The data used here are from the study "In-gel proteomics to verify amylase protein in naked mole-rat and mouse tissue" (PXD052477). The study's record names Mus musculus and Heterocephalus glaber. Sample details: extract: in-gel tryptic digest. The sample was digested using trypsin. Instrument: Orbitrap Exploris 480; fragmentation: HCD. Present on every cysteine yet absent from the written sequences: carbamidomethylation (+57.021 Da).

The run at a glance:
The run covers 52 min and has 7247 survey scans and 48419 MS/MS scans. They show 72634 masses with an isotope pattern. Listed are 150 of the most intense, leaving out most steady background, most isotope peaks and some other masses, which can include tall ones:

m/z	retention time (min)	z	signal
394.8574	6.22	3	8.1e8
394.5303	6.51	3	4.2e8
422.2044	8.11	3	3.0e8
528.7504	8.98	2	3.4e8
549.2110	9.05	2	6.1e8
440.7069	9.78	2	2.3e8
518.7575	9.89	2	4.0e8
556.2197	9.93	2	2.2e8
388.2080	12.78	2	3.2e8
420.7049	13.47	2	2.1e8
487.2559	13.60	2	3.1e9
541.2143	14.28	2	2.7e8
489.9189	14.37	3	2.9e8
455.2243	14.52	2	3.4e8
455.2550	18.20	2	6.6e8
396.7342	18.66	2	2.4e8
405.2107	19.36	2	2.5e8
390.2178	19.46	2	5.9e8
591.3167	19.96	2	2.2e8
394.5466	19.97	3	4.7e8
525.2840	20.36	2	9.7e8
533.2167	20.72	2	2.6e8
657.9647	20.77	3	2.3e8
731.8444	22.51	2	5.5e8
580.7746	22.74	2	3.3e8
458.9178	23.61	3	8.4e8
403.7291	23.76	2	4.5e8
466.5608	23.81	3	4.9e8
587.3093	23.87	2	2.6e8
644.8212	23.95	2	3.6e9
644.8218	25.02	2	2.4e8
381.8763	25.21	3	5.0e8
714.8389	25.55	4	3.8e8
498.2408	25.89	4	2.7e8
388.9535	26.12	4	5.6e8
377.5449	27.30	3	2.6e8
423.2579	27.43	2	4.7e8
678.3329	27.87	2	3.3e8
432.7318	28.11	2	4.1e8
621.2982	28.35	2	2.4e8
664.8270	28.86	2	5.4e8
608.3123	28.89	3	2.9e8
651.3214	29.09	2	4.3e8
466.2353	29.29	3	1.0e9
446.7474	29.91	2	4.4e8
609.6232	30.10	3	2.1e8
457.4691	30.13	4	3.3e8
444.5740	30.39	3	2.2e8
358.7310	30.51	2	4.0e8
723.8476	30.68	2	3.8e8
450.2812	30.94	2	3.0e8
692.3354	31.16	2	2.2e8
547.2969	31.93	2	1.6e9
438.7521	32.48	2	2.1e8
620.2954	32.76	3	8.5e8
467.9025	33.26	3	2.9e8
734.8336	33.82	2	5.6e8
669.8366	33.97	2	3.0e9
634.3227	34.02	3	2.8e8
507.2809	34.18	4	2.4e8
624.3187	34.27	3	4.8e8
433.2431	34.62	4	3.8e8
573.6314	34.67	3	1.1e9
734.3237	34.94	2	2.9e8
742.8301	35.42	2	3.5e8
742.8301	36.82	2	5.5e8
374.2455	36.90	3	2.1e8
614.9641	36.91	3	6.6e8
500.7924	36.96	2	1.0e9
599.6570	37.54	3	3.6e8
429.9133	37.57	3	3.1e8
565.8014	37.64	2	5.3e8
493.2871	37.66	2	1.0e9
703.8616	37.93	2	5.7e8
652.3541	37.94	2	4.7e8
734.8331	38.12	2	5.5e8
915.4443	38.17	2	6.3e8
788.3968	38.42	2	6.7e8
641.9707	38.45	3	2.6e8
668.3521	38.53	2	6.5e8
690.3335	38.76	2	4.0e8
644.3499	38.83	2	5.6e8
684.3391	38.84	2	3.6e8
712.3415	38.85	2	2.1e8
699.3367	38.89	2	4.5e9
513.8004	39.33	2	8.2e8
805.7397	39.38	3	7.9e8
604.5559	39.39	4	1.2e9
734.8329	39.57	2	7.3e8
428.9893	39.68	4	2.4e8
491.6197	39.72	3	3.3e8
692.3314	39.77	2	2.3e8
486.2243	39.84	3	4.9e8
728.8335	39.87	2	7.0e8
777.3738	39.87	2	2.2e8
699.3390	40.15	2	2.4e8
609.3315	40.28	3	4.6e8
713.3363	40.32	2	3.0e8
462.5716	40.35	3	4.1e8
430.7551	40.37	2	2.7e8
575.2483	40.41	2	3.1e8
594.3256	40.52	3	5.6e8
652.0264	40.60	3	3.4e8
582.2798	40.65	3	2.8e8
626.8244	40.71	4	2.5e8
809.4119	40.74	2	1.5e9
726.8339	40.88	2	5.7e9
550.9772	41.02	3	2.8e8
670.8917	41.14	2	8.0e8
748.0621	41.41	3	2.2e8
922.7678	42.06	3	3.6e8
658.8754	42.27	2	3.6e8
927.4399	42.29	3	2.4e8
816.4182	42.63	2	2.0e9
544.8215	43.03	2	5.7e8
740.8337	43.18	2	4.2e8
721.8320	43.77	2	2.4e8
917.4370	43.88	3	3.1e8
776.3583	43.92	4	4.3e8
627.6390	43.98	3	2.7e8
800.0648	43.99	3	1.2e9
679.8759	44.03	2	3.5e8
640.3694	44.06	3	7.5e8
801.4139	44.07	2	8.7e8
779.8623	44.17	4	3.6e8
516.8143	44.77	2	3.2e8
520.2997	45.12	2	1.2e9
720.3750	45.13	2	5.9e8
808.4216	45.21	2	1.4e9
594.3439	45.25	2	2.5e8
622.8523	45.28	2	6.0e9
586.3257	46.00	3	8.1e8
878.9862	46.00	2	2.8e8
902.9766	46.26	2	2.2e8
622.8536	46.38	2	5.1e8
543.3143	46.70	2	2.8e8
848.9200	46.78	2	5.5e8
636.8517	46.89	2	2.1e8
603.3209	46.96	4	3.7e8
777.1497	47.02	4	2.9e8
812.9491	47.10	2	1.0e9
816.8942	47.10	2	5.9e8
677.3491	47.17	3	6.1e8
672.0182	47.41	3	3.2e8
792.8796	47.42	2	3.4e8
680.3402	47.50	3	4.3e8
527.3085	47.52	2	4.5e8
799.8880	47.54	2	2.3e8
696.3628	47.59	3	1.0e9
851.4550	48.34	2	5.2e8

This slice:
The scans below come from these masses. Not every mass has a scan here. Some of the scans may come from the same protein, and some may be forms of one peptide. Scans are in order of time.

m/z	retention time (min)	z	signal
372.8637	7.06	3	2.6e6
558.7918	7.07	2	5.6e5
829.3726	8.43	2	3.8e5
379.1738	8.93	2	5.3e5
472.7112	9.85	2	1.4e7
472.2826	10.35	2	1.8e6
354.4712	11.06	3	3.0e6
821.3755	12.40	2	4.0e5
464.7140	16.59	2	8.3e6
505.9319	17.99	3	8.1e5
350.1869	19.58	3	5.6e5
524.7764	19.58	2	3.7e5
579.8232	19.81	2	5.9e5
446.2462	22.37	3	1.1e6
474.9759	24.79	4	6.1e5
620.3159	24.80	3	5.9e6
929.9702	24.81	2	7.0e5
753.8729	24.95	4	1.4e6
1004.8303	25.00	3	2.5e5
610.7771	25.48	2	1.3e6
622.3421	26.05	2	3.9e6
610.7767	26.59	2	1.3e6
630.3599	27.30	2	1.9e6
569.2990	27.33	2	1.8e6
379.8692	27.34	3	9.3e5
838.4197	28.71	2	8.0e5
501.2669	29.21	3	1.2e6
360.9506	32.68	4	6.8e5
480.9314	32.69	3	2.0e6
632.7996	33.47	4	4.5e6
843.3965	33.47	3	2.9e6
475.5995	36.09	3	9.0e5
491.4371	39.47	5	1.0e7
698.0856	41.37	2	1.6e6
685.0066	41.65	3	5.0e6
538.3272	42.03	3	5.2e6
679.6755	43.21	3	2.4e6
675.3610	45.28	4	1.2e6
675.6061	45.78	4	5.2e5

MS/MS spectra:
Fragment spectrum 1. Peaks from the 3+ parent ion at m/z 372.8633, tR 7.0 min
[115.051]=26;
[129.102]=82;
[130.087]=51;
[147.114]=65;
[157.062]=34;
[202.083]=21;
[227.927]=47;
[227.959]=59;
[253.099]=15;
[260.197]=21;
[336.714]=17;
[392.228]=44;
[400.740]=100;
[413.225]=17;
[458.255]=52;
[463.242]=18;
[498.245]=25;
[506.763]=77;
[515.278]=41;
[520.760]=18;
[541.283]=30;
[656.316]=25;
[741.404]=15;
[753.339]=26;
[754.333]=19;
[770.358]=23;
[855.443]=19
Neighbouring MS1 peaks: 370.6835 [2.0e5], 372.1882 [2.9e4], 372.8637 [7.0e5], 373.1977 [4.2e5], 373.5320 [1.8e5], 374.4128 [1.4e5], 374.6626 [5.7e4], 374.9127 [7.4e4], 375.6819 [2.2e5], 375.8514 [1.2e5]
Candidate peptides: {"SNDQRQQIK": "99%"}
Labelled peaks:
- y1, 147.114
- y2, 260.197
- y5^2+, 336.714
- y6^2+, 400.740
- y7^2+, 458.255
- y8^2+, 515.278
- b2, 202.083
- y1-18, 129.102
- y1-17, 130.087
- y6-17^2+, 392.228
- y8-17^2+, 506.763
- QRQ internal, 413.225
- QRQQ internal, 541.283

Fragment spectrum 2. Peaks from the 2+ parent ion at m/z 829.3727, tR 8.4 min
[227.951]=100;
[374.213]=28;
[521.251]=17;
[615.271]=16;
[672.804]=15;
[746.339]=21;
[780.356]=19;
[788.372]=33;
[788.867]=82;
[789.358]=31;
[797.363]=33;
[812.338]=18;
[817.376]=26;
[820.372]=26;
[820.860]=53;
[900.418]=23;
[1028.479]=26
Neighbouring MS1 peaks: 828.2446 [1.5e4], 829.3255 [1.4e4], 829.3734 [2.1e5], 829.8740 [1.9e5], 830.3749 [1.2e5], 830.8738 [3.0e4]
Candidate peptides: {"QSVNHQM[Oxidation]AQEDAQR": "90%"}
Labelled peaks:
- y3, 374.213
- y6, 746.339
- y7, 817.376
- y10^2+, 615.271
- y8-64, 900.418
- y9-64, 1028.479
- p-18^2+, 820.372
- p-17^2+, 820.860

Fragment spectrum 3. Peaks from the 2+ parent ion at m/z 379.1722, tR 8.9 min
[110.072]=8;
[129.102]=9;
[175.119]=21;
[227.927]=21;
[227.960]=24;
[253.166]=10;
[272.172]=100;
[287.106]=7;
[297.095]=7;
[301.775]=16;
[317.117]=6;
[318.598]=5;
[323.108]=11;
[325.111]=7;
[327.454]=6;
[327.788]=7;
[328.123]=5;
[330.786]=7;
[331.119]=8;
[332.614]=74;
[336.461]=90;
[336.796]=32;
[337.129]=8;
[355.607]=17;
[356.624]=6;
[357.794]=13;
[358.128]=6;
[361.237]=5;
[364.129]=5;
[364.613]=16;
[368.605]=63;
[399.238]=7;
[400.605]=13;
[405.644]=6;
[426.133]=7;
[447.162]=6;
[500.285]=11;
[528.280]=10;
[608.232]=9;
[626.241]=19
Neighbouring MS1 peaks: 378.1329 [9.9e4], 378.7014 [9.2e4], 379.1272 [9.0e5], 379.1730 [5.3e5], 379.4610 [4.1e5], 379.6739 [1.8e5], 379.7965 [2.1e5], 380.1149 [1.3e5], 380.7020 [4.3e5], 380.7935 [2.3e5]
Candidate peptides: unknown

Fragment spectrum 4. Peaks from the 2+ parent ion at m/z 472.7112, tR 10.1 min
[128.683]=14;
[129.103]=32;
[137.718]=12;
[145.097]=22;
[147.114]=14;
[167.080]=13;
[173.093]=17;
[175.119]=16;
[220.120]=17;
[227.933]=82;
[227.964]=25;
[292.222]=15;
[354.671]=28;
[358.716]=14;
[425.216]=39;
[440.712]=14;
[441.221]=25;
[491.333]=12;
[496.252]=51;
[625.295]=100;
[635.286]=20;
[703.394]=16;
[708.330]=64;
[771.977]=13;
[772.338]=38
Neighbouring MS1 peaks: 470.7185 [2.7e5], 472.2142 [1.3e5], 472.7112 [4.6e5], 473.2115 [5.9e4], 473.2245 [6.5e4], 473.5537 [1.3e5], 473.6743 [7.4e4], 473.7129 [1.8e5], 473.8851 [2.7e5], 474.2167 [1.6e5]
Candidate peptides: {"ATM[Oxidation]EAYSR": "99%"}
Labelled peaks:
- y1, 175.119
- y3, 425.216
- y4, 496.252
- y5, 625.295
- y6, 772.338
- b2, 173.093
- y6-64, 708.330
- a2, 145.097
- p-64^2+, 440.712

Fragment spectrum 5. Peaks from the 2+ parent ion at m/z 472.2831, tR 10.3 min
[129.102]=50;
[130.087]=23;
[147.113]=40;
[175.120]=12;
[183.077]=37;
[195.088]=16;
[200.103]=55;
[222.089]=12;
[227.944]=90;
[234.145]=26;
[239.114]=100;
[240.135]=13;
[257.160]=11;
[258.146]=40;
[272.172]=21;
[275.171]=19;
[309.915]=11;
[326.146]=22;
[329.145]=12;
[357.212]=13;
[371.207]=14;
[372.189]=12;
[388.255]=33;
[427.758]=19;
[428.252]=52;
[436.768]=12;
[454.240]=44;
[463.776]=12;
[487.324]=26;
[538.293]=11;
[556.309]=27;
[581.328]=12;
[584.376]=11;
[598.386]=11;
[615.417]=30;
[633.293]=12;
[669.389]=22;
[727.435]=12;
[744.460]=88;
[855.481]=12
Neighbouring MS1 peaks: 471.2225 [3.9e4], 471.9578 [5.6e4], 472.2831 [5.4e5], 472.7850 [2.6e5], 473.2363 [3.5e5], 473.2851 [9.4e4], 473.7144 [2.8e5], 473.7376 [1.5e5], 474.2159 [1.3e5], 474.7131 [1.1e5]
Candidate peptides: {"AQEKVLQK": "99%"}
Labelled peaks:
- y1, 147.113
- y2, 275.171
- y3, 388.255
- y4, 487.324
- y5, 615.417
- y6, 744.460
- y7^2+, 436.768
- b2, 200.103
- b3, 329.145
- b5, 556.309
- b6, 669.389
- y1-18, 129.102
- y1-17, 130.087
- y2-18, 257.160
- y2-17, 258.146
- y5-17, 598.386
- y6-17, 727.435
- y7-18^2+, 427.758
- y7-17^2+, 428.252
- b2-17, 183.077
- b5-18, 538.293
- EKV internal, 357.212

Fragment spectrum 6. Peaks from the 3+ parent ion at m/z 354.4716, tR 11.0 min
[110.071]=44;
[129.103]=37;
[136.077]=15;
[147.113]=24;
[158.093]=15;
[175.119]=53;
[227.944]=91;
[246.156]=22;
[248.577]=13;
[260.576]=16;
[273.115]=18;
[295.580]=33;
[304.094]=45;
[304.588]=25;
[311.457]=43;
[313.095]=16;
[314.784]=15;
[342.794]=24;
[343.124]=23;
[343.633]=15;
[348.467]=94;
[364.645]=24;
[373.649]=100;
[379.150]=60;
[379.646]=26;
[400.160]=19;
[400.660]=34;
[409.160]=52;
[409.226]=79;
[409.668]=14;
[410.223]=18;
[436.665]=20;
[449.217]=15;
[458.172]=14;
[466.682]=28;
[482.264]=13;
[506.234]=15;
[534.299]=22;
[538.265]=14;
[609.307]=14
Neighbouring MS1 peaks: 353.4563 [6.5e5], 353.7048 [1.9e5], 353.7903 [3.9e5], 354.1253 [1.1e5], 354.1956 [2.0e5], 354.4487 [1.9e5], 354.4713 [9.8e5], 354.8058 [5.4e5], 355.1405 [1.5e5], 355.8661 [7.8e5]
Candidate peptides: unassigned

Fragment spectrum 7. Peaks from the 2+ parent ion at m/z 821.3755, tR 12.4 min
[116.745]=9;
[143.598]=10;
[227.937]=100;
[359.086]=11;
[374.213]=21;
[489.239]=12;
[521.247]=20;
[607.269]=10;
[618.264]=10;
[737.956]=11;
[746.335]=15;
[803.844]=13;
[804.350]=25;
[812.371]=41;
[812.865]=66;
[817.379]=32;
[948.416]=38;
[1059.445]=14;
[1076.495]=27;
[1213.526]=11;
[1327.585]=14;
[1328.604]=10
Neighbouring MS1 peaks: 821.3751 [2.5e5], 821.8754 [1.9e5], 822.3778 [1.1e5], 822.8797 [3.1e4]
Against scan 2, this peptide measures about 15.99 Da lighter. Recurring here: scan 2's y3, y6 and y7. Shifted by that mass, divided by the ion's charge: scan 2's y10^2+ to 607.269.
Candidate peptides: {"QSVNHQMAQEDAQR": "99%"}
Labelled peaks:
- y3, 374.213
- y4, 489.239
- y6, 746.335
- y7, 817.379
- y8, 948.416
- y9, 1076.495
- y10, 1213.526
- y10^2+, 607.269
- y11, 1327.585
- y9-17, 1059.445
- p-18^2+, 812.371
- p-17^2+, 812.865

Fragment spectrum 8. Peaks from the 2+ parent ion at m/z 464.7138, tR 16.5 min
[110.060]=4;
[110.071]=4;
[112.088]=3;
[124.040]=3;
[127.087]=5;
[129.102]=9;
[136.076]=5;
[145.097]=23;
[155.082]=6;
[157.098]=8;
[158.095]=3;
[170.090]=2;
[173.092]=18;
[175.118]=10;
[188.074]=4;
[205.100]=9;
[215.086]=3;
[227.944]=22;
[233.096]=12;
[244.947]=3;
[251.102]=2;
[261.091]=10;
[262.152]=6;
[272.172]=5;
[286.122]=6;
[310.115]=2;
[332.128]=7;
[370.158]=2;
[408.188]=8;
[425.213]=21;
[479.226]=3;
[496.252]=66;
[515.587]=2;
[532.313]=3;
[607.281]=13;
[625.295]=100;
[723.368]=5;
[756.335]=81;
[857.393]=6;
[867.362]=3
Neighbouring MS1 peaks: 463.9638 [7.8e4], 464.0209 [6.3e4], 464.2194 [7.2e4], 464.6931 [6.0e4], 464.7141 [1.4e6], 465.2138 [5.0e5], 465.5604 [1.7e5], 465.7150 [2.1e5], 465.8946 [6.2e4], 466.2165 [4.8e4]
Against scan 4, this peptide measures about 15.99 Da lighter. Recurring here: that scan's b2, y1, y3, y4 and y5. Shifted by that mass: scan 4's y6 to 756.335.
Candidate peptides: {"ATMEAYSR": "99%"}
Labelled peaks:
- y1, 175.118
- y2, 262.152
- y3, 425.213
- y4, 496.252
- y5, 625.295
- y6, 756.335
- y7, 857.393
- b2, 173.092
- y1-17, 158.095
- y3-17, 408.188
- y4-17, 479.226
- y5-18, 607.281
- y6-17^2+, 370.158
- b2-18, 155.082
- b3-18, 286.122
- a2, 145.097
- TM-28 internal, 205.100
- TM-18 internal, 215.086
- TM internal, 233.096
- YS internal, 251.102
- ME internal, 261.091
- MEA internal, 332.128
- immonium R-17, 112.088
- immonium Y, 136.076

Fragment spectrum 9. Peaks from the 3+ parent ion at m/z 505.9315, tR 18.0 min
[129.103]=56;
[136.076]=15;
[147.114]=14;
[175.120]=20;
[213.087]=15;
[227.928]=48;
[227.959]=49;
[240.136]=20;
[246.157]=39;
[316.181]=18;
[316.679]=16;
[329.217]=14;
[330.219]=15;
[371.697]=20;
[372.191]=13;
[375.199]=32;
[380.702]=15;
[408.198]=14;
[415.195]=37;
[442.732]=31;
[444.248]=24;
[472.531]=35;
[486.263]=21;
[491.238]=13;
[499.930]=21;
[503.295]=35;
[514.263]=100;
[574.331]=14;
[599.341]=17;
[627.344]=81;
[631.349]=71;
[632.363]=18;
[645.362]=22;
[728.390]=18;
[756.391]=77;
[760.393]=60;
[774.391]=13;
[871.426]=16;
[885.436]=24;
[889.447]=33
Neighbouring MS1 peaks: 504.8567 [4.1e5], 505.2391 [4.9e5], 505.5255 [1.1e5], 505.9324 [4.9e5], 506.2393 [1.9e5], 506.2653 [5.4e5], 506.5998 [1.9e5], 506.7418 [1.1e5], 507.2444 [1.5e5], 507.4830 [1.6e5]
Candidate peptides: {"REEVLEEGAKEAR": "99%"}
Labelled peaks:
- y1, 175.120
- y2, 246.157
- y3, 375.199
- y4, 503.295
- y5, 574.331
- y6, 631.349
- y6^2+, 316.181
- y7, 760.393
- y7^2+, 380.702
- y8, 889.447
- b3, 415.195
- b4, 514.263
- b5, 627.344
- b6, 756.391
- b7, 885.436
- y4-17, 486.263
- y7-18^2+, 371.697
- y7-17^2+, 372.191
- y8-18, 871.426
- p-18^3+, 499.930

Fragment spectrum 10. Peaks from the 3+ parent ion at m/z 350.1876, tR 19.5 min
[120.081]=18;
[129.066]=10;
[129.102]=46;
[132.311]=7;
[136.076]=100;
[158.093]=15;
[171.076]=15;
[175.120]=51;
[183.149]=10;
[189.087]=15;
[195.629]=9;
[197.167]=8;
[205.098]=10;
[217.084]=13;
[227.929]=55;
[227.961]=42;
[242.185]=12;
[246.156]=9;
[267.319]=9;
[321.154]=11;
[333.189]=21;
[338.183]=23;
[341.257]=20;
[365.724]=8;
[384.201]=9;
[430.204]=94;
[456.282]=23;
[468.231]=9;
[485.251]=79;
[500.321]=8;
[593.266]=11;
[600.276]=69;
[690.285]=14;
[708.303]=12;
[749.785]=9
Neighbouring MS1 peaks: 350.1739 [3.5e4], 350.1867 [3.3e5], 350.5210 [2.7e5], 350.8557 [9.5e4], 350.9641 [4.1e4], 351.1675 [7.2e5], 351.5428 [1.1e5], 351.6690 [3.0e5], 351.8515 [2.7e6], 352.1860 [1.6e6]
Candidate peptides: {"KLVDYD[Dehydrated]SAR": "90%"}
Labelled peaks:
- y1, 175.120
- y2, 246.156
- y3, 333.189
- y4, 430.204
- y5, 593.266
- y6, 708.303
- b2, 242.185
- b3, 341.257
- b4, 456.282
- y1-17, 158.093
- y6-18, 690.285
- immonium Y, 136.076

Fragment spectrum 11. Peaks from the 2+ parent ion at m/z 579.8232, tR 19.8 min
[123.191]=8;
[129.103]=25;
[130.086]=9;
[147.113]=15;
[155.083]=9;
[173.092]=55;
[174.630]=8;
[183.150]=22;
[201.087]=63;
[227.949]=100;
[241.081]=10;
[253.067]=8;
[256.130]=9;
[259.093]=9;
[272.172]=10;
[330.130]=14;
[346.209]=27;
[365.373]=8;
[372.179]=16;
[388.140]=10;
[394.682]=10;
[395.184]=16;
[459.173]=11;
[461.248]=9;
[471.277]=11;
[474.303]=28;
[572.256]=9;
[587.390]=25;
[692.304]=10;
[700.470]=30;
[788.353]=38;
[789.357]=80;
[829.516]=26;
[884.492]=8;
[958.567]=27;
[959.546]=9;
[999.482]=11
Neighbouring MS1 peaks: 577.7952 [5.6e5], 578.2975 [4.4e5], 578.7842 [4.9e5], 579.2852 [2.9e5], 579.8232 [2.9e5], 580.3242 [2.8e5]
Candidate peptides: {"AEEELIKAQK": "99%"}
Labelled peaks:
- y1, 147.113
- y3, 346.209
- y4, 474.303
- y5, 587.390
- y6, 700.470
- y7, 829.516
- b2, 201.087
- b3, 330.130
- b4, 459.173
- b5, 572.256
- y1-18, 129.103
- y1-17, 130.086
- a2, 173.092
- EE-18 internal, 241.081
- EE internal, 259.093
- EEL internal, 372.179

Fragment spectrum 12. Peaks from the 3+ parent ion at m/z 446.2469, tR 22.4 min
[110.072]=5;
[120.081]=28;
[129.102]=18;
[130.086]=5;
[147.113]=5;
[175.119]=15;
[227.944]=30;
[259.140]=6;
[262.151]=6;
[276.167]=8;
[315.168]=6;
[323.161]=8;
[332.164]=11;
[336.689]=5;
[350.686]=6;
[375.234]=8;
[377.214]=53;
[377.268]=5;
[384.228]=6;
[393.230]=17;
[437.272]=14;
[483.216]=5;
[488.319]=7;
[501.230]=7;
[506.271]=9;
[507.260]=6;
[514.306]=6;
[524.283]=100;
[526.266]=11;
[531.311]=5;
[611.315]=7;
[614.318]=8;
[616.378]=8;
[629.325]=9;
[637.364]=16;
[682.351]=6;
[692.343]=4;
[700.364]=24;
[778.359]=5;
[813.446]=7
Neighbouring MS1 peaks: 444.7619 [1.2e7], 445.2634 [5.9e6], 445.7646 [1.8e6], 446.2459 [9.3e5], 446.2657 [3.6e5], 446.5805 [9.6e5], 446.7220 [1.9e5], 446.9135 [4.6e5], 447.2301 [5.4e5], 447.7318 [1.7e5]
Candidate peptides: {"AKKGEDALFTTR": "98%"}
Labelled peaks:
- y1, 175.119
- y2, 276.167
- y3, 377.214
- y4, 524.283
- y5, 637.364
- b6, 629.325
- b6^2+, 315.168
- b7, 700.364
- b7^2+, 350.686
- b8, 813.446
- y2-17, 259.140
- y4-18, 506.271
- y4-17, 507.260
- b6-18, 611.315
- b7-18, 682.351
- immonium F, 120.081

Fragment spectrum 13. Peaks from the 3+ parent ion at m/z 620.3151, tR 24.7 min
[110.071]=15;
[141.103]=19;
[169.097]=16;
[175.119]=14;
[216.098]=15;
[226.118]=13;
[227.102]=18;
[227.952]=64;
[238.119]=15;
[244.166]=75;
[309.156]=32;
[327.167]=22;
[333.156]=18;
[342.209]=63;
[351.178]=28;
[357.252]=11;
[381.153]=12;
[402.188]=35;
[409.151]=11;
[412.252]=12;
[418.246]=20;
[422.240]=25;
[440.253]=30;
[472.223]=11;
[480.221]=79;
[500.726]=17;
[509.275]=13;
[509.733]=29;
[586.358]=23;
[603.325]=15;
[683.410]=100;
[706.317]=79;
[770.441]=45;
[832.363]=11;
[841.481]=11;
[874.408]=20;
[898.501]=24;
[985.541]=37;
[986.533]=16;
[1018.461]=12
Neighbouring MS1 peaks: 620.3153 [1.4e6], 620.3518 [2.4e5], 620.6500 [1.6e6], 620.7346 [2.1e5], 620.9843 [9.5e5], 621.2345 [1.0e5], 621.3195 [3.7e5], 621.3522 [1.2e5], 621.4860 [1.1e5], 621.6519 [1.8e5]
Candidate peptides: {"VNHEPEPASGASPGATIPK": "99%"}
Labelled peaks:
- y2, 244.166
- y3, 357.252
- y6, 586.358
- y7, 683.410
- y7^2+, 342.209
- y8, 770.441
- y9, 841.481
- y10, 898.501
- y11, 985.541
- b3, 351.178
- b4, 480.221
- b6, 706.317
- b7^2+, 402.188
- b8, 874.408
- b10, 1018.461
- b10^2+, 509.733
- b9-18^2+, 472.223
- b10-18^2+, 500.726
- PA-28 internal, 141.103
- PA internal, 169.097
- ASG internal, 216.098
- PGA internal, 226.118
- EP internal, 227.102
- PGAT internal, 327.167
- NHE internal, 381.153
- PGATI internal, 440.253
- immonium H, 110.071

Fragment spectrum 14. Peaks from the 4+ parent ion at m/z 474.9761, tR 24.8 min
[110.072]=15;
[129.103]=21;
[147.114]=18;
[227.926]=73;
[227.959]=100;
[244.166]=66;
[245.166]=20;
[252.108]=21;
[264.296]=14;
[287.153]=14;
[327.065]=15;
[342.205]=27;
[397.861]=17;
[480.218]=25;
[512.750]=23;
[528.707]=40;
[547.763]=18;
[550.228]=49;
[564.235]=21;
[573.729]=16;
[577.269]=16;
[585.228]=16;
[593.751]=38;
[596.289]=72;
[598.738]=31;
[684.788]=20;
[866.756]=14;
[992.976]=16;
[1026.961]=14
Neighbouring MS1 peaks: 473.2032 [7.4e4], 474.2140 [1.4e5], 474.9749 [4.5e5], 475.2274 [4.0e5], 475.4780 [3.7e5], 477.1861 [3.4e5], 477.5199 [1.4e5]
Candidate peptides: no reliable match

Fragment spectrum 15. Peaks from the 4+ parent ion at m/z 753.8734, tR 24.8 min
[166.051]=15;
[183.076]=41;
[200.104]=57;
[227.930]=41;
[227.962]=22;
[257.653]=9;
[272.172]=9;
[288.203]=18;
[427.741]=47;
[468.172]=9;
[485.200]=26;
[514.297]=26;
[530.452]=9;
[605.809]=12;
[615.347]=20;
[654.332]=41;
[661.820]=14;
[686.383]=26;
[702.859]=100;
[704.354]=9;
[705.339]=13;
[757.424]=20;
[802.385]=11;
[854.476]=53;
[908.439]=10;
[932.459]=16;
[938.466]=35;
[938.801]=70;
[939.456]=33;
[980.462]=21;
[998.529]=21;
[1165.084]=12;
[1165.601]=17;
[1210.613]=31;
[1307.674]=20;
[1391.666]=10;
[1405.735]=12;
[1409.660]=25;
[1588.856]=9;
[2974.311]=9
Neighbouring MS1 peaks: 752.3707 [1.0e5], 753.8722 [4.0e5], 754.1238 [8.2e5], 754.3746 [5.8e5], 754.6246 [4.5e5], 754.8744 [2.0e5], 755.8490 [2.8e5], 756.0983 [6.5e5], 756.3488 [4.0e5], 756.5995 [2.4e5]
Candidate peptides: {"AQPSDNAPEKGNKSPSPPPDGSPAATPEIR": "90%"}
Labelled peaks:
- y2, 288.203
- y4, 514.297
- y4^2+, 257.653
- y5, 615.347
- y6, 686.383
- y7, 757.424
- y8, 854.476
- y8^2+, 427.741
- y10, 998.529
- y12, 1210.613
- y12^2+, 605.809
- y13, 1307.674
- y13^2+, 654.332
- y14^2+, 702.859
- y23^2+, 1165.084
- y28^3+, 938.466
- b2, 200.104
- b2-17, 183.076
- PSDNA internal, 485.200
- y28^3+ 13C, 938.801

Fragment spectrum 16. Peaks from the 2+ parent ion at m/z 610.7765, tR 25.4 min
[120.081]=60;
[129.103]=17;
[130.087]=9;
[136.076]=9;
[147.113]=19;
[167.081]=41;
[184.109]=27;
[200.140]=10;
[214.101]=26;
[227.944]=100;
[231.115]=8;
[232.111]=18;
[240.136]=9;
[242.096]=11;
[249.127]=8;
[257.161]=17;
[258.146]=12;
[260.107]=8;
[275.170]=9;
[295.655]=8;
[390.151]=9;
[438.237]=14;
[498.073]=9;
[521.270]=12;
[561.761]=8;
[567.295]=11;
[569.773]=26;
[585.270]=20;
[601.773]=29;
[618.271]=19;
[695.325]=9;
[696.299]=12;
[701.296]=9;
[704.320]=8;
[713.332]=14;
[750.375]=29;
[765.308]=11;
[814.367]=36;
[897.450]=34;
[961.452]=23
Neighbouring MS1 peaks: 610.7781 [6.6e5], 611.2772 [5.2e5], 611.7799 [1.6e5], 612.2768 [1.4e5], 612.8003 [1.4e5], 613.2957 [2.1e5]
Candidate peptides: {"QMFTQM[Oxidation]YQK": "99%"}
Labelled peaks:
- y1, 147.113
- y2, 275.170
- y3, 438.237
- y4, 585.270
- y5, 713.332
- y6, 814.367
- y7, 961.452
- b2, 260.107
- y1-18, 129.103
- y1-17, 130.087
- y2-18, 257.161
- y2-17, 258.146
- y4-64, 521.270
- y5-17, 696.299
- y6-64, 750.375
- y7-64, 897.450
- b2-18, 242.096
- b3-17, 390.151
- b5-18, 618.271
- b6-18, 765.308
- a2, 232.111
- p-18^2+, 601.773
- immonium F, 120.081
- immonium Y, 136.076

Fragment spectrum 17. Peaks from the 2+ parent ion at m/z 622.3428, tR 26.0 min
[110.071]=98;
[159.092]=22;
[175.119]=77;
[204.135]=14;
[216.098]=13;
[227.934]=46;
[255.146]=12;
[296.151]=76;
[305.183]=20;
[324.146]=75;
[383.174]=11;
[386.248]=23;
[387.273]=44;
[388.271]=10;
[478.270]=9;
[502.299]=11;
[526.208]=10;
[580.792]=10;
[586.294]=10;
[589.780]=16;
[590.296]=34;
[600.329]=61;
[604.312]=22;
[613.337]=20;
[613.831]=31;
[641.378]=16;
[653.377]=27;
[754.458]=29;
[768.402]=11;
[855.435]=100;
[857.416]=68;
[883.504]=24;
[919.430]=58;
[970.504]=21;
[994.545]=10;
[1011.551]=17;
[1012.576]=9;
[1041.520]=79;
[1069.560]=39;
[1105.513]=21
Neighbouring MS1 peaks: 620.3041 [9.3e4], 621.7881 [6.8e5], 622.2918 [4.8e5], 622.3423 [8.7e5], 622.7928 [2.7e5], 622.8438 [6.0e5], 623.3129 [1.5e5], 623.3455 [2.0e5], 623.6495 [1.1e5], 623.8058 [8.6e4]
Candidate peptides: {"TNQEIRDIVR": "95%"}
Labelled peaks:
- y1, 175.119
- y3, 387.273
- y4, 502.299
- y6^2+, 386.248
- b2, 216.098
- b5, 586.294
- b7, 857.416
- b8, 970.504
- b9, 1069.560
- y5-17, 641.378
- y6-17, 754.458
- y7-17, 883.504
- y8-17, 1011.551
- p-18^2+, 613.337
- p-17^2+, 613.831

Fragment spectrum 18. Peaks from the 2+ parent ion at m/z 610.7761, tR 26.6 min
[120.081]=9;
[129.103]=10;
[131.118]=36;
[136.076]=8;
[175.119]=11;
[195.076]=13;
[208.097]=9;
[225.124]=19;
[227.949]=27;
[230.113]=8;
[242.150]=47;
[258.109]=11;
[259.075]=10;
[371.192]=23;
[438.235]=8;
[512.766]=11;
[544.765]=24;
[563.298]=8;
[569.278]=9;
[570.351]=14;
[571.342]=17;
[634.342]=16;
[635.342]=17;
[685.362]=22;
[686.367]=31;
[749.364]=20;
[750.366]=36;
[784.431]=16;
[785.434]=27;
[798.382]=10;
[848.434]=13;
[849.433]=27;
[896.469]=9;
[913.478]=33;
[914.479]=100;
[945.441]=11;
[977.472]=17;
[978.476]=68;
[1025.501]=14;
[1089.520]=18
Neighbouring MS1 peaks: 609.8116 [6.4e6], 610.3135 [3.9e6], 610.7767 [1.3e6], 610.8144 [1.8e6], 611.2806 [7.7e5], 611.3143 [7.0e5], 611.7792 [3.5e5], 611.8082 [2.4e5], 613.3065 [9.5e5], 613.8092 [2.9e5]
Candidate peptides: {"QM[Oxidation]FTQMYQK": "90%"}
Labelled peaks:
- y3, 438.235
- y4, 569.278
- y6, 798.382
- y7, 945.441
- y1-18, 129.103
- b2-17, 259.075
- immonium F, 120.081
- immonium Y, 136.076
Apparently also in the isolation window: IQEVDAQM[Oxidation]LR (2+), giving y1 175.119, b2 242.150, b3 371.192, y4 563.298, y6 749.364, y7 848.434, y8 977.472

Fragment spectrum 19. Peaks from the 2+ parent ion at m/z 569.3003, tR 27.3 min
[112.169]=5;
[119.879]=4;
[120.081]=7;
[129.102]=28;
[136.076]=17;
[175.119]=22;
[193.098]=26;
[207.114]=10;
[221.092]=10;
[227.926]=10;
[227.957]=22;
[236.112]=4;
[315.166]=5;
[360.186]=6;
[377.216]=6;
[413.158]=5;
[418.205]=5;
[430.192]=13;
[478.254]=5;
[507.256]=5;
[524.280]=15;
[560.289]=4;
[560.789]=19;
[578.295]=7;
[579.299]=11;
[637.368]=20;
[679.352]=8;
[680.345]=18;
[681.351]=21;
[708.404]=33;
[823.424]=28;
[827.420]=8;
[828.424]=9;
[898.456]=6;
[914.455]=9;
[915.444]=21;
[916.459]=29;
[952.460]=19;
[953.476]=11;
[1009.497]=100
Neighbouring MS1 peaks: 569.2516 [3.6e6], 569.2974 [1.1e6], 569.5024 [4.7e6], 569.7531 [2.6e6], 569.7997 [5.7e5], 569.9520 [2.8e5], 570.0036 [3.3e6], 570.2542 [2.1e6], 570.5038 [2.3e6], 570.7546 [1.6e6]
Compared with scan 12, this peptide measures about 199.13 Da lighter. The peaks in common include scan 12's y1, y3, y4 and y5. Moved by the same mass: that scan's b6 to 430.192 (b4 here).
Candidate peptides: {"KGEDALFTTR": "99%"}
Labelled peaks:
- y1, 175.119
- y3, 377.216
- y4, 524.280
- y5, 637.368
- y6, 708.404
- y7, 823.424
- y8, 952.460
- y9, 1009.497
- b3, 315.166
- b4, 430.192
- y3-17, 360.186
- y4-17, 507.256
- p-18^2+, 560.289
- p-17^2+, 560.789
- immonium F, 120.081

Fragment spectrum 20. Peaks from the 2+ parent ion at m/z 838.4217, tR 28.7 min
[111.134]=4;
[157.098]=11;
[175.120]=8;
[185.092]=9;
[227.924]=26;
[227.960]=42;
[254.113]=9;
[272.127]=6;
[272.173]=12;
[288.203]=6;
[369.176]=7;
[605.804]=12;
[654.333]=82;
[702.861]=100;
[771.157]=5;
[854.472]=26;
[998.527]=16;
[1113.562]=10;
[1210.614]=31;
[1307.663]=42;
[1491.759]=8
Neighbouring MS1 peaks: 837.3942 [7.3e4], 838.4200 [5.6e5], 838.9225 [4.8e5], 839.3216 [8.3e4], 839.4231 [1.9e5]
Compared with scan 15, the neutral mass is about 1336.64 Da lighter. Shared peaks include that scan's y2, y8, y10, y12, y12^2+, y13, y13^2+ and y14^2+.
Candidate peptides: {"SPSPPPDGSPAATPEIR": "99%"}
Labelled peaks:
- y1, 175.120
- y2, 288.203
- y8, 854.472
- y10, 998.527
- y11, 1113.562
- y12, 1210.614
- y12^2+, 605.804
- y13, 1307.663
- y13^2+, 654.333
- y14^2+, 702.861
- y15, 1491.759
- b2, 185.092
- b3, 272.127
- b4, 369.176
- b3-18, 254.113
- a2, 157.098

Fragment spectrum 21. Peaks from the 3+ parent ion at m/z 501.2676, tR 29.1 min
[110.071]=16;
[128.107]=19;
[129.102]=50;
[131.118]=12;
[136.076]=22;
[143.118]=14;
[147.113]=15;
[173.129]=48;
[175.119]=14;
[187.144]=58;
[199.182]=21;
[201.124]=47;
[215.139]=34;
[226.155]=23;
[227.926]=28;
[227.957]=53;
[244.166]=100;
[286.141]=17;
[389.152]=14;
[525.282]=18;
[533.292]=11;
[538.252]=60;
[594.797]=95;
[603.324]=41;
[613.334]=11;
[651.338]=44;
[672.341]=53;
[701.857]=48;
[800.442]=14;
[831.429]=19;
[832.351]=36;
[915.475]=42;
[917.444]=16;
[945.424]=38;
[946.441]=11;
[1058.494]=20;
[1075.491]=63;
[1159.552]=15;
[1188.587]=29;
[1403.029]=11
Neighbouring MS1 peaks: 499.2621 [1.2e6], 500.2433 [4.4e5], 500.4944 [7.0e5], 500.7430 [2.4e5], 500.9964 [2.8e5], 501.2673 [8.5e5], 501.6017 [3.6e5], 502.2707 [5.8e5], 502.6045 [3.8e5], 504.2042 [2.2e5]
Candidate peptides: {"VTILCDKFSGHPK": "99%"}
Labelled peaks:
- y1, 147.113
- y2, 244.166
- y5, 525.282
- y6, 672.341
- y7, 800.442
- y8, 915.475
- y9, 1075.491
- y9^2+, 538.252
- y10, 1188.587
- y10^2+, 594.797
- y11^2+, 651.338
- y12^2+, 701.857
- b2, 201.124
- y1-18, 129.102
- y2-18, 226.155
- a2, 173.129
- TI-28 internal, 187.144
- TI internal, 215.139
- LCD internal, 389.152
- immonium H, 110.071

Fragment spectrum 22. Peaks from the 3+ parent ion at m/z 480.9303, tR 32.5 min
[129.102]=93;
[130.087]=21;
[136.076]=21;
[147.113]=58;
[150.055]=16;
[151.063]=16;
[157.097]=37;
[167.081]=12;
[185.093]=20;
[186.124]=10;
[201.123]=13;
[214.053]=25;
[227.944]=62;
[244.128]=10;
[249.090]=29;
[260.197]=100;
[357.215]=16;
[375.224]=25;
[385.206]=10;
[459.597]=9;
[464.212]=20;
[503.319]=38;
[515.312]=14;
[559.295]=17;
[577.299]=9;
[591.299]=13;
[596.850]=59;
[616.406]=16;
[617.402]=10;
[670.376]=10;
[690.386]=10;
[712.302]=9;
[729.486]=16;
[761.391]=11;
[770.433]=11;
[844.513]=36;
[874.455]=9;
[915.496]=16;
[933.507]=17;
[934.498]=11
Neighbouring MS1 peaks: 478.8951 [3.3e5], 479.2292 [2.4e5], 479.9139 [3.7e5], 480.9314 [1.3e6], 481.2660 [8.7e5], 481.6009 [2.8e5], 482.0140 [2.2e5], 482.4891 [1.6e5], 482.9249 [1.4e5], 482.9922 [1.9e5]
Candidate peptides: {"TM[Oxidation]YGKDLIKDLK": "99%"}
Labelled peaks:
- y1, 147.113
- y2, 260.197
- y3, 375.224
- y4, 503.319
- y5, 616.406
- y6, 729.486
- y7, 844.513
- y10^2+, 596.850
- b2, 249.090
- b6, 712.302
- b10^2+, 591.299
- y1-18, 129.102
- y1-17, 130.087
- y3-18, 357.215
- b2-64, 185.093
- p-64^3+, 459.597
- GK internal, 186.124
- KD internal, 244.128
- YGKD internal, 464.212
- immonium Y, 136.076

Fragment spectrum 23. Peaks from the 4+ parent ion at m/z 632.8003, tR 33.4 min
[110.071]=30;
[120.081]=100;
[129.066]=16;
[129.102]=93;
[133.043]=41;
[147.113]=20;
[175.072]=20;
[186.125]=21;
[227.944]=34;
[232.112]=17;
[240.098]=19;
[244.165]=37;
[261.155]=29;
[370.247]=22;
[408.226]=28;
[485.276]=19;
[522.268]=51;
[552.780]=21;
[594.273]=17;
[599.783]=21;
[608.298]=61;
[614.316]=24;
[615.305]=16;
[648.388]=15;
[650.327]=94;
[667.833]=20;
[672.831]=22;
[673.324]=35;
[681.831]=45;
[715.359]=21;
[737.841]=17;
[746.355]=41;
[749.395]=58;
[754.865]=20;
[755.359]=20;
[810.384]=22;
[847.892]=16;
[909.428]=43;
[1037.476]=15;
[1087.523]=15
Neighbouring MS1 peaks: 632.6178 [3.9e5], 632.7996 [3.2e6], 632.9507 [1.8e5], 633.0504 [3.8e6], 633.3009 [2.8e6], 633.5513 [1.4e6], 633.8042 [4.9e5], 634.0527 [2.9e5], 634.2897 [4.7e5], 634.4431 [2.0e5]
Candidate peptides: {"LGKADETKDEQFEQCVQNFNK": "99%"}
Labelled peaks:
- y1, 147.113
- y2, 261.155
- y3, 408.226
- y4, 522.268
- y5, 650.327
- y6, 749.395
- y7, 909.428
- y8, 1037.476
- b4, 370.247
- b5, 485.276
- b6, 614.316
- b7, 715.359
- b10, 1087.523
- b11^2+, 608.298
- b12^2+, 681.831
- b13^2+, 746.355
- b14^2+, 810.384
- y1-18, 129.102
- b11-17^2+, 599.783
- b12-18^2+, 672.831
- b12-17^2+, 673.324
- b13-17^2+, 737.841
- GK internal, 186.125
- immonium F, 120.081
- immonium C(cam), 133.043

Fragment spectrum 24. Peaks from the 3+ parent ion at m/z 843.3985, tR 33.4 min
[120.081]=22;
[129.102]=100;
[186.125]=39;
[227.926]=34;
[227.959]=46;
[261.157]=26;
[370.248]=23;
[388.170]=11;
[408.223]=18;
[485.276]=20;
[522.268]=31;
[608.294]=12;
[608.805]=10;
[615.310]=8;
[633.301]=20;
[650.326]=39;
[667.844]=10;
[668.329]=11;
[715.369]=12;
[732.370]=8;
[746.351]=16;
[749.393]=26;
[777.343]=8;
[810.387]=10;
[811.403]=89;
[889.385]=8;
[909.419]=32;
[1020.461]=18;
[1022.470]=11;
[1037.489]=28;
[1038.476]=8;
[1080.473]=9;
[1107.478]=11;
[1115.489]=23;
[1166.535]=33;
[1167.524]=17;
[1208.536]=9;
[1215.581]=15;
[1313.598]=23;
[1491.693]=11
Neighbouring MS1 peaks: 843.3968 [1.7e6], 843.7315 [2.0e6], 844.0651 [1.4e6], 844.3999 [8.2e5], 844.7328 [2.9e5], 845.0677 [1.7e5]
The same neutral mass as scan 23, in a different charge state and at about the same time. Recurring here: that scan's b14^2+, y2, y3, y4, y5, y6, y7 and y8.
Candidate peptides: {"LGKADETKDEQFEQCVQNFNK": "99%"}
Labelled peaks:
- y2, 261.157
- y3, 408.223
- y4, 522.268
- y5, 650.326
- y6, 749.393
- y7, 909.419
- y8, 1037.489
- y9, 1166.535
- y10, 1313.598
- y16^2+, 1022.470
- y18^2+, 1115.489
- b4, 370.248
- b5, 485.276
- b7, 715.369
- b11, 1215.581
- b11^2+, 608.294
- b13, 1491.693
- b13^2+, 746.351
- b14^2+, 810.387
- y1-18, 129.102
- y5-17, 633.301
- y6-17, 732.370
- y8-17, 1020.461
- y12-17^2+, 777.343
- GK internal, 186.125
- immonium F, 120.081

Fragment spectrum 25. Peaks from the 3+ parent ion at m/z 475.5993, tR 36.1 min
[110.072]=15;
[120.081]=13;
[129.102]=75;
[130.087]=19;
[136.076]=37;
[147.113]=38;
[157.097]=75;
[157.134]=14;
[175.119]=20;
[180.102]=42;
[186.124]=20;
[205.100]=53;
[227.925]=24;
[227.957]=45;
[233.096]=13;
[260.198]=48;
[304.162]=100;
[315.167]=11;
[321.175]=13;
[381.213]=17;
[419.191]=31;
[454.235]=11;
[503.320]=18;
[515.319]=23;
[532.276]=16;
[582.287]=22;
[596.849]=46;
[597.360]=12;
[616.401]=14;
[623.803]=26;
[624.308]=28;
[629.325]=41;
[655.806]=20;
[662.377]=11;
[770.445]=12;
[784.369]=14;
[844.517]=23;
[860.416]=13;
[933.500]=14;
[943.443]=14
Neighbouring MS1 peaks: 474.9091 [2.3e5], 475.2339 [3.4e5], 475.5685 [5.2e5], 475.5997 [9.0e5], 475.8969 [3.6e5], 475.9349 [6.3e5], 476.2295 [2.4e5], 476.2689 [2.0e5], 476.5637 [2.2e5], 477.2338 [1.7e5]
Relative to scan 22, the neutral mass is about 15.99 Da lighter. Recurring here: that scan's y1, y2, y4, y5, y7 and y10^2+. Moved by the same mass: that scan's b2 to 233.096.
Candidate peptides: {"TMYGKDLIKDLK": "99%"}
Labelled peaks:
- y1, 147.113
- y2, 260.198
- y4, 503.320
- y5, 616.401
- y7, 844.517
- y9^2+, 515.319
- y10^2+, 596.849
- y11^2+, 662.377
- b2, 233.096
- y1-18, 129.102
- y1-17, 130.087
- a2, 205.100
- immonium Y, 136.076

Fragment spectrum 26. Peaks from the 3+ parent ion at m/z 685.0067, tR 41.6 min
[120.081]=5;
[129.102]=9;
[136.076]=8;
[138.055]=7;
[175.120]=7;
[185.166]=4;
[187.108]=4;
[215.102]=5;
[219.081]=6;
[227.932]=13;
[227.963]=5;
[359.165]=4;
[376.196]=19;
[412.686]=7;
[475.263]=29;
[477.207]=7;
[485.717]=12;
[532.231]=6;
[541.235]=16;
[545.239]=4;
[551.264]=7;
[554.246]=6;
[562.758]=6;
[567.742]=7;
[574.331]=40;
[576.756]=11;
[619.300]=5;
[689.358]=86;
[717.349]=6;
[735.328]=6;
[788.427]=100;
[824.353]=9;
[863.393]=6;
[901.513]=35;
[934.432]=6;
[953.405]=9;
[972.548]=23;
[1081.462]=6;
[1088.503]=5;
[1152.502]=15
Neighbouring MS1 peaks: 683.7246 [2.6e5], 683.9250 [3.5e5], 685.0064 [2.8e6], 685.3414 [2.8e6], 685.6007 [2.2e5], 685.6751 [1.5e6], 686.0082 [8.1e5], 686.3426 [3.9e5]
Candidate peptides: {"AM[Oxidation]KGFGTDEQAIVDVVSNR": "99%"}
Labelled peaks:
- y1, 175.120
- y3, 376.196
- y4, 475.263
- y5, 574.331
- y6, 689.358
- y7, 788.427
- y8, 901.513
- y9, 972.548
- b2, 219.081
- b5, 551.264
- b8, 824.353
- b8^2+, 412.686
- b9, 953.405
- b9^2+, 477.207
- b10, 1081.462
- b10^2+, 541.235
- b11, 1152.502
- b11^2+, 576.756
- y3-17, 359.165
- b10-18^2+, 532.231
- b11-64, 1088.503
- VS internal, 187.108
- VD internal, 215.102
- immonium F, 120.081

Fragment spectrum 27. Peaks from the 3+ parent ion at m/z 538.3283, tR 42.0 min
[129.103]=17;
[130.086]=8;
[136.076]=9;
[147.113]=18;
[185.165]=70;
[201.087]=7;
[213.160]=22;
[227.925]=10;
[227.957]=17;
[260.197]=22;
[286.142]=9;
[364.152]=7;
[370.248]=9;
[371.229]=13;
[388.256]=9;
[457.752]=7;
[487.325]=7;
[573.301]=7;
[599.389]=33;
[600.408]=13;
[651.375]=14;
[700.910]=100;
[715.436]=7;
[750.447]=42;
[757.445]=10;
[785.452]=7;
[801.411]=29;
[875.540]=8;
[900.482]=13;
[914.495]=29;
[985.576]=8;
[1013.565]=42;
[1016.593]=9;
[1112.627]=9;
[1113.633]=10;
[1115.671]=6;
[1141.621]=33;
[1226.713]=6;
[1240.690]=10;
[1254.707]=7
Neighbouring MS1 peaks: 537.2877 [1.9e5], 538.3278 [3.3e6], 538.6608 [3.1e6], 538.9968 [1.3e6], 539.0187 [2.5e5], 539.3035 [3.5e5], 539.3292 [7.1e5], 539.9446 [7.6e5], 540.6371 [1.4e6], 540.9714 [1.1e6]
Candidate peptides: {"IVVTRSEIDLVQIK": "99%"}
Labelled peaks:
- y1, 147.113
- y2, 260.197
- y3, 388.256
- y4, 487.325
- y5, 600.408
- y6, 715.436
- y11^2+, 651.375
- y12^2+, 700.910
- y13^2+, 750.447
- b2, 213.160
- b7, 785.452
- b9, 1013.565
- y1-18, 129.103
- y1-17, 130.086
- y3-18, 370.248
- y3-17, 371.229
- a2, 185.165
- a9, 985.576

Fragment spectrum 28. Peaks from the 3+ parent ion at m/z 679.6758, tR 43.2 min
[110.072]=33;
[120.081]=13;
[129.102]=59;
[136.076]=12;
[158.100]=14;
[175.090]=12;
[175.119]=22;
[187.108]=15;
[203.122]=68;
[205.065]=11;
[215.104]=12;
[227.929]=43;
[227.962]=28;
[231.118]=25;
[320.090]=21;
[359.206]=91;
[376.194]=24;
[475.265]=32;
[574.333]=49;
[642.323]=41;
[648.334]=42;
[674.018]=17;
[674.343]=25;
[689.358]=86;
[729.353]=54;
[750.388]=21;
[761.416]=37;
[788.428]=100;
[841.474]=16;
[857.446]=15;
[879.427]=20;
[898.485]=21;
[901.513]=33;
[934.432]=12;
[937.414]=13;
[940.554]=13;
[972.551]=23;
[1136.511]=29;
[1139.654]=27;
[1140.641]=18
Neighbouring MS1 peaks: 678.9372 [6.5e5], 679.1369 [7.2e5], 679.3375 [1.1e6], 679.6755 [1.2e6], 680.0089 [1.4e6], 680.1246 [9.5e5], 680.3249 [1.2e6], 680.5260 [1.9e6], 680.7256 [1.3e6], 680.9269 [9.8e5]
Relative to scan 26, the neutral mass is about 15.99 Da lighter. The peaks in common include that scan's y1, y3, y4, y5, y6, y7, y8 and y9. Shifted by that mass: scan 26's b9 to 937.414, b11 to 1136.511.
Candidate peptides: {"AMKGFGTDEQAIVDVVSNR": "99%"}
Labelled peaks:
- y1, 175.119
- y3, 376.194
- y4, 475.265
- y5, 574.333
- y6, 689.358
- y7, 788.428
- y8, 901.513
- y9, 972.551
- b9, 937.414
- b11, 1136.511
- a2, 175.090
- immonium F, 120.081
Apparently also in the isolation window: ETRLVLEVAQHLGESTVR (3+), giving y6 648.334, y7 761.416, b8 940.554, b10 1139.654

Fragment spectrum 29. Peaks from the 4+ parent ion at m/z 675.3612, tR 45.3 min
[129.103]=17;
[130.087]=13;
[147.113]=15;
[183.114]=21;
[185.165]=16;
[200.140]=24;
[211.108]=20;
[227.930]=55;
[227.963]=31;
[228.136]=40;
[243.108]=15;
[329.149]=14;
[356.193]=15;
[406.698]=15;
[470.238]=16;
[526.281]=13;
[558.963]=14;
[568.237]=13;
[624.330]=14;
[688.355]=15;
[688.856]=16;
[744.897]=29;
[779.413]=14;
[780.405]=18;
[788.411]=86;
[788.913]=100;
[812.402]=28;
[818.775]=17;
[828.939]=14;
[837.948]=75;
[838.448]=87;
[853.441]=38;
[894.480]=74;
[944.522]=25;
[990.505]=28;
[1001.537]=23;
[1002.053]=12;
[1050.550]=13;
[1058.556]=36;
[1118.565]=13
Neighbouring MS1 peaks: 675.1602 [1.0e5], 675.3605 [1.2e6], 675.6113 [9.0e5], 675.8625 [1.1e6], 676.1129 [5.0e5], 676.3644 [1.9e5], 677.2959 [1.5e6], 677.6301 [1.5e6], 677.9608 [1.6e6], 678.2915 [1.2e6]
Candidate peptides: {"LNQNLNDVLVSLEKQHGSNTFTVK": "99%"}
Labelled peaks:
- y1, 147.113
- y8, 853.441
- y9, 990.505
- y10, 1118.565
- y12^2+, 688.355
- y13^2+, 744.897
- y14^2+, 788.411
- y15^2+, 837.948
- y15^3+, 558.963
- y16^2+, 894.480
- y18^2+, 1001.537
- y19^2+, 1058.556
- b2, 228.136
- b3, 356.193
- b4, 470.238
- b7, 812.402
- y1-18, 129.103
- y1-17, 130.087
- y14-18^2+, 779.413
- y15-18^2+, 828.939
- b2-17, 211.108
- a2, 200.140
- NQ internal, 243.108
- NDV internal, 329.149
- y12^2+ 13C, 688.856
- y14^2+ 13C, 788.913
- y15^2+ 13C, 838.448

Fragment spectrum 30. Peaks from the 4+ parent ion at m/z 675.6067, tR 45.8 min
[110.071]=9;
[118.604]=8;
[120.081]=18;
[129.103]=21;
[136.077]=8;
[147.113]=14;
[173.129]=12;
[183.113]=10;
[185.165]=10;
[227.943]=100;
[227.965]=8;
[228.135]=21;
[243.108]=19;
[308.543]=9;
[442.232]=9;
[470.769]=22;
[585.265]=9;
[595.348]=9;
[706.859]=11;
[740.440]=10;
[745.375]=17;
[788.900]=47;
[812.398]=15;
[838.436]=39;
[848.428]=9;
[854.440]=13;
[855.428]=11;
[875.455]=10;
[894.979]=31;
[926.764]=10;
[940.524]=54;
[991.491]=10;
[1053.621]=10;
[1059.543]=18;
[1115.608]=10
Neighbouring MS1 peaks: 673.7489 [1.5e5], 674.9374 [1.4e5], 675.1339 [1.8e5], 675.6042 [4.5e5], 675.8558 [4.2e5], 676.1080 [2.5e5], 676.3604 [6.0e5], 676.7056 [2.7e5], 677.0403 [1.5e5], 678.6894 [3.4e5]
Relative to scan 29, this peptide measures about 0.98 Da heavier. The peaks in common include that scan's b2, b7 and y1. Shifted by that mass, divided by the ion's charge: that scan's y8 to 854.440, y9 to 991.491, y13^2+ to 745.375, y14^2+ to 788.900, y15^2+ to 838.436.
Candidate peptides: {"LNQNLNDVLVSLEKQHGSN[Deamidated]TFTVK": "85%"}
Labelled peaks:
- y1, 147.113
- y5, 595.348
- y8, 854.440
- y9, 991.491
- y13^2+, 745.375
- y14^2+, 788.900
- y15^2+, 838.436
- y16^2+, 894.979
- y20^2+, 1115.608
- b2, 228.135
- b7, 812.398
- y1-18, 129.103
- LNDV internal, 442.232
- immonium H, 110.071
- immonium F, 120.081

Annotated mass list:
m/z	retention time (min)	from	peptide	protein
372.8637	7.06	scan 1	SNDQRQQIK	Anxa7
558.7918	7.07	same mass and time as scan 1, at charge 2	SNDQRQQIK	Anxa7
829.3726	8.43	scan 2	QSVNHQM[Oxidation]AQEDAQR	Anxa7
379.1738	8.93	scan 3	unassigned	-
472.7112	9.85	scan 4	ATM[Oxidation]EAYSR	Anxa7
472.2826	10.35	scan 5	AQEKVLQK	Bin1 (or a close relative)
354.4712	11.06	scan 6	unassigned	-
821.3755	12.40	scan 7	QSVNHQMAQEDAQR	Anxa7
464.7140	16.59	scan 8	ATMEAYSR	Anxa7
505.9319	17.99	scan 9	REEVLEEGAKEAR	Map1a
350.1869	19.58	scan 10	KLVDYD[Dehydrated]SAR	Bin1 (or a close relative)
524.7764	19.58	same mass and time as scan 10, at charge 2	KLVDYD[Dehydrated]SAR	Bin1 (or a close relative)
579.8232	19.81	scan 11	AEEELIKAQK	Bin1
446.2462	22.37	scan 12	AKKGEDALFTTR	Sec62
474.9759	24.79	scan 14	unassigned	-
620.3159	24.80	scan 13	VNHEPEPASGASPGATIPK	Bin1
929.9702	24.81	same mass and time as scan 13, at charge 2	VNHEPEPASGASPGATIPK	Bin1
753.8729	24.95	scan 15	AQPSDNAPEKGNKSPSPPPDGSPAATPEIR	Bin1
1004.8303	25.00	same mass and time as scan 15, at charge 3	AQPSDNAPEKGNKSPSPPPDGSPAATPEIR	Bin1
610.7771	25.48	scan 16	QMFTQM[Oxidation]YQK	Anxa7
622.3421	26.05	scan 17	TNQEIRDIVR	Anxa7
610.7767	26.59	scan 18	QM[Oxidation]FTQMYQK	Anxa7
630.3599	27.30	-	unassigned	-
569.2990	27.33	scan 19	KGEDALFTTR	Sec62
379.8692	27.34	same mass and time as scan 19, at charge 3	KGEDALFTTR	Sec62
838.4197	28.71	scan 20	SPSPPPDGSPAATPEIR	Bin1
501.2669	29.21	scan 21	VTILCDKFSGHPK	Pabpn1 (or a close relative)
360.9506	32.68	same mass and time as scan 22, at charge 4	TM[Oxidation]YGKDLIKDLK	Anxa7
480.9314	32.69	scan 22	TM[Oxidation]YGKDLIKDLK	Anxa7
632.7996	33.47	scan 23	LGKADETKDEQFEQCVQNFNK	Bin1
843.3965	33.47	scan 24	LGKADETKDEQFEQCVQNFNK	Bin1
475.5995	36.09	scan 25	TMYGKDLIKDLK	Anxa7
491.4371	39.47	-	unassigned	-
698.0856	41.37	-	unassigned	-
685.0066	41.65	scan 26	AM[Oxidation]KGFGTDEQAIVDVVSNR	Anxa7
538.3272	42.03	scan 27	IVVTRSEIDLVQIK	Anxa7
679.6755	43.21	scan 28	AMKGFGTDEQAIVDVVSNR	Anxa7
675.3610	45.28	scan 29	LNQNLNDVLVSLEKQHGSNTFTVK	Bin1
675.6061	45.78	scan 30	LNQNLNDVLVSLEKQHGSN[Deamidated]TFTVK	Bin1

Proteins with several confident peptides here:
- Scans 1, 2, 4, 7, 8, 16, 17, 18, 22, 25, 26, 27 and 28: 8 peptides of Annexin A7 (Anxa7, Q07076, Mus musculus). These scans cover residues 172-199, 204-215, 263-272, 310-323, 353-360 and 417-439 of its 463 residues.
- Scans 5, 10, 11, 13, 15, 20, 23, 24, 29 and 30: 8 peptides of Myc box-dependent-interacting protein 1 (Bin1, O08539, Mus musculus). These scans cover residues 25-53, 146-154, 205-214 and 259-331 of its 588 residues. 2 of the peptides could also come from a close relative.
- Scans 12 and 19: 2 peptides of Translocation protein SEC62 (Sec62, Q8BU14, Mus musculus). These scans cover residues 64-75 of its 398 residues.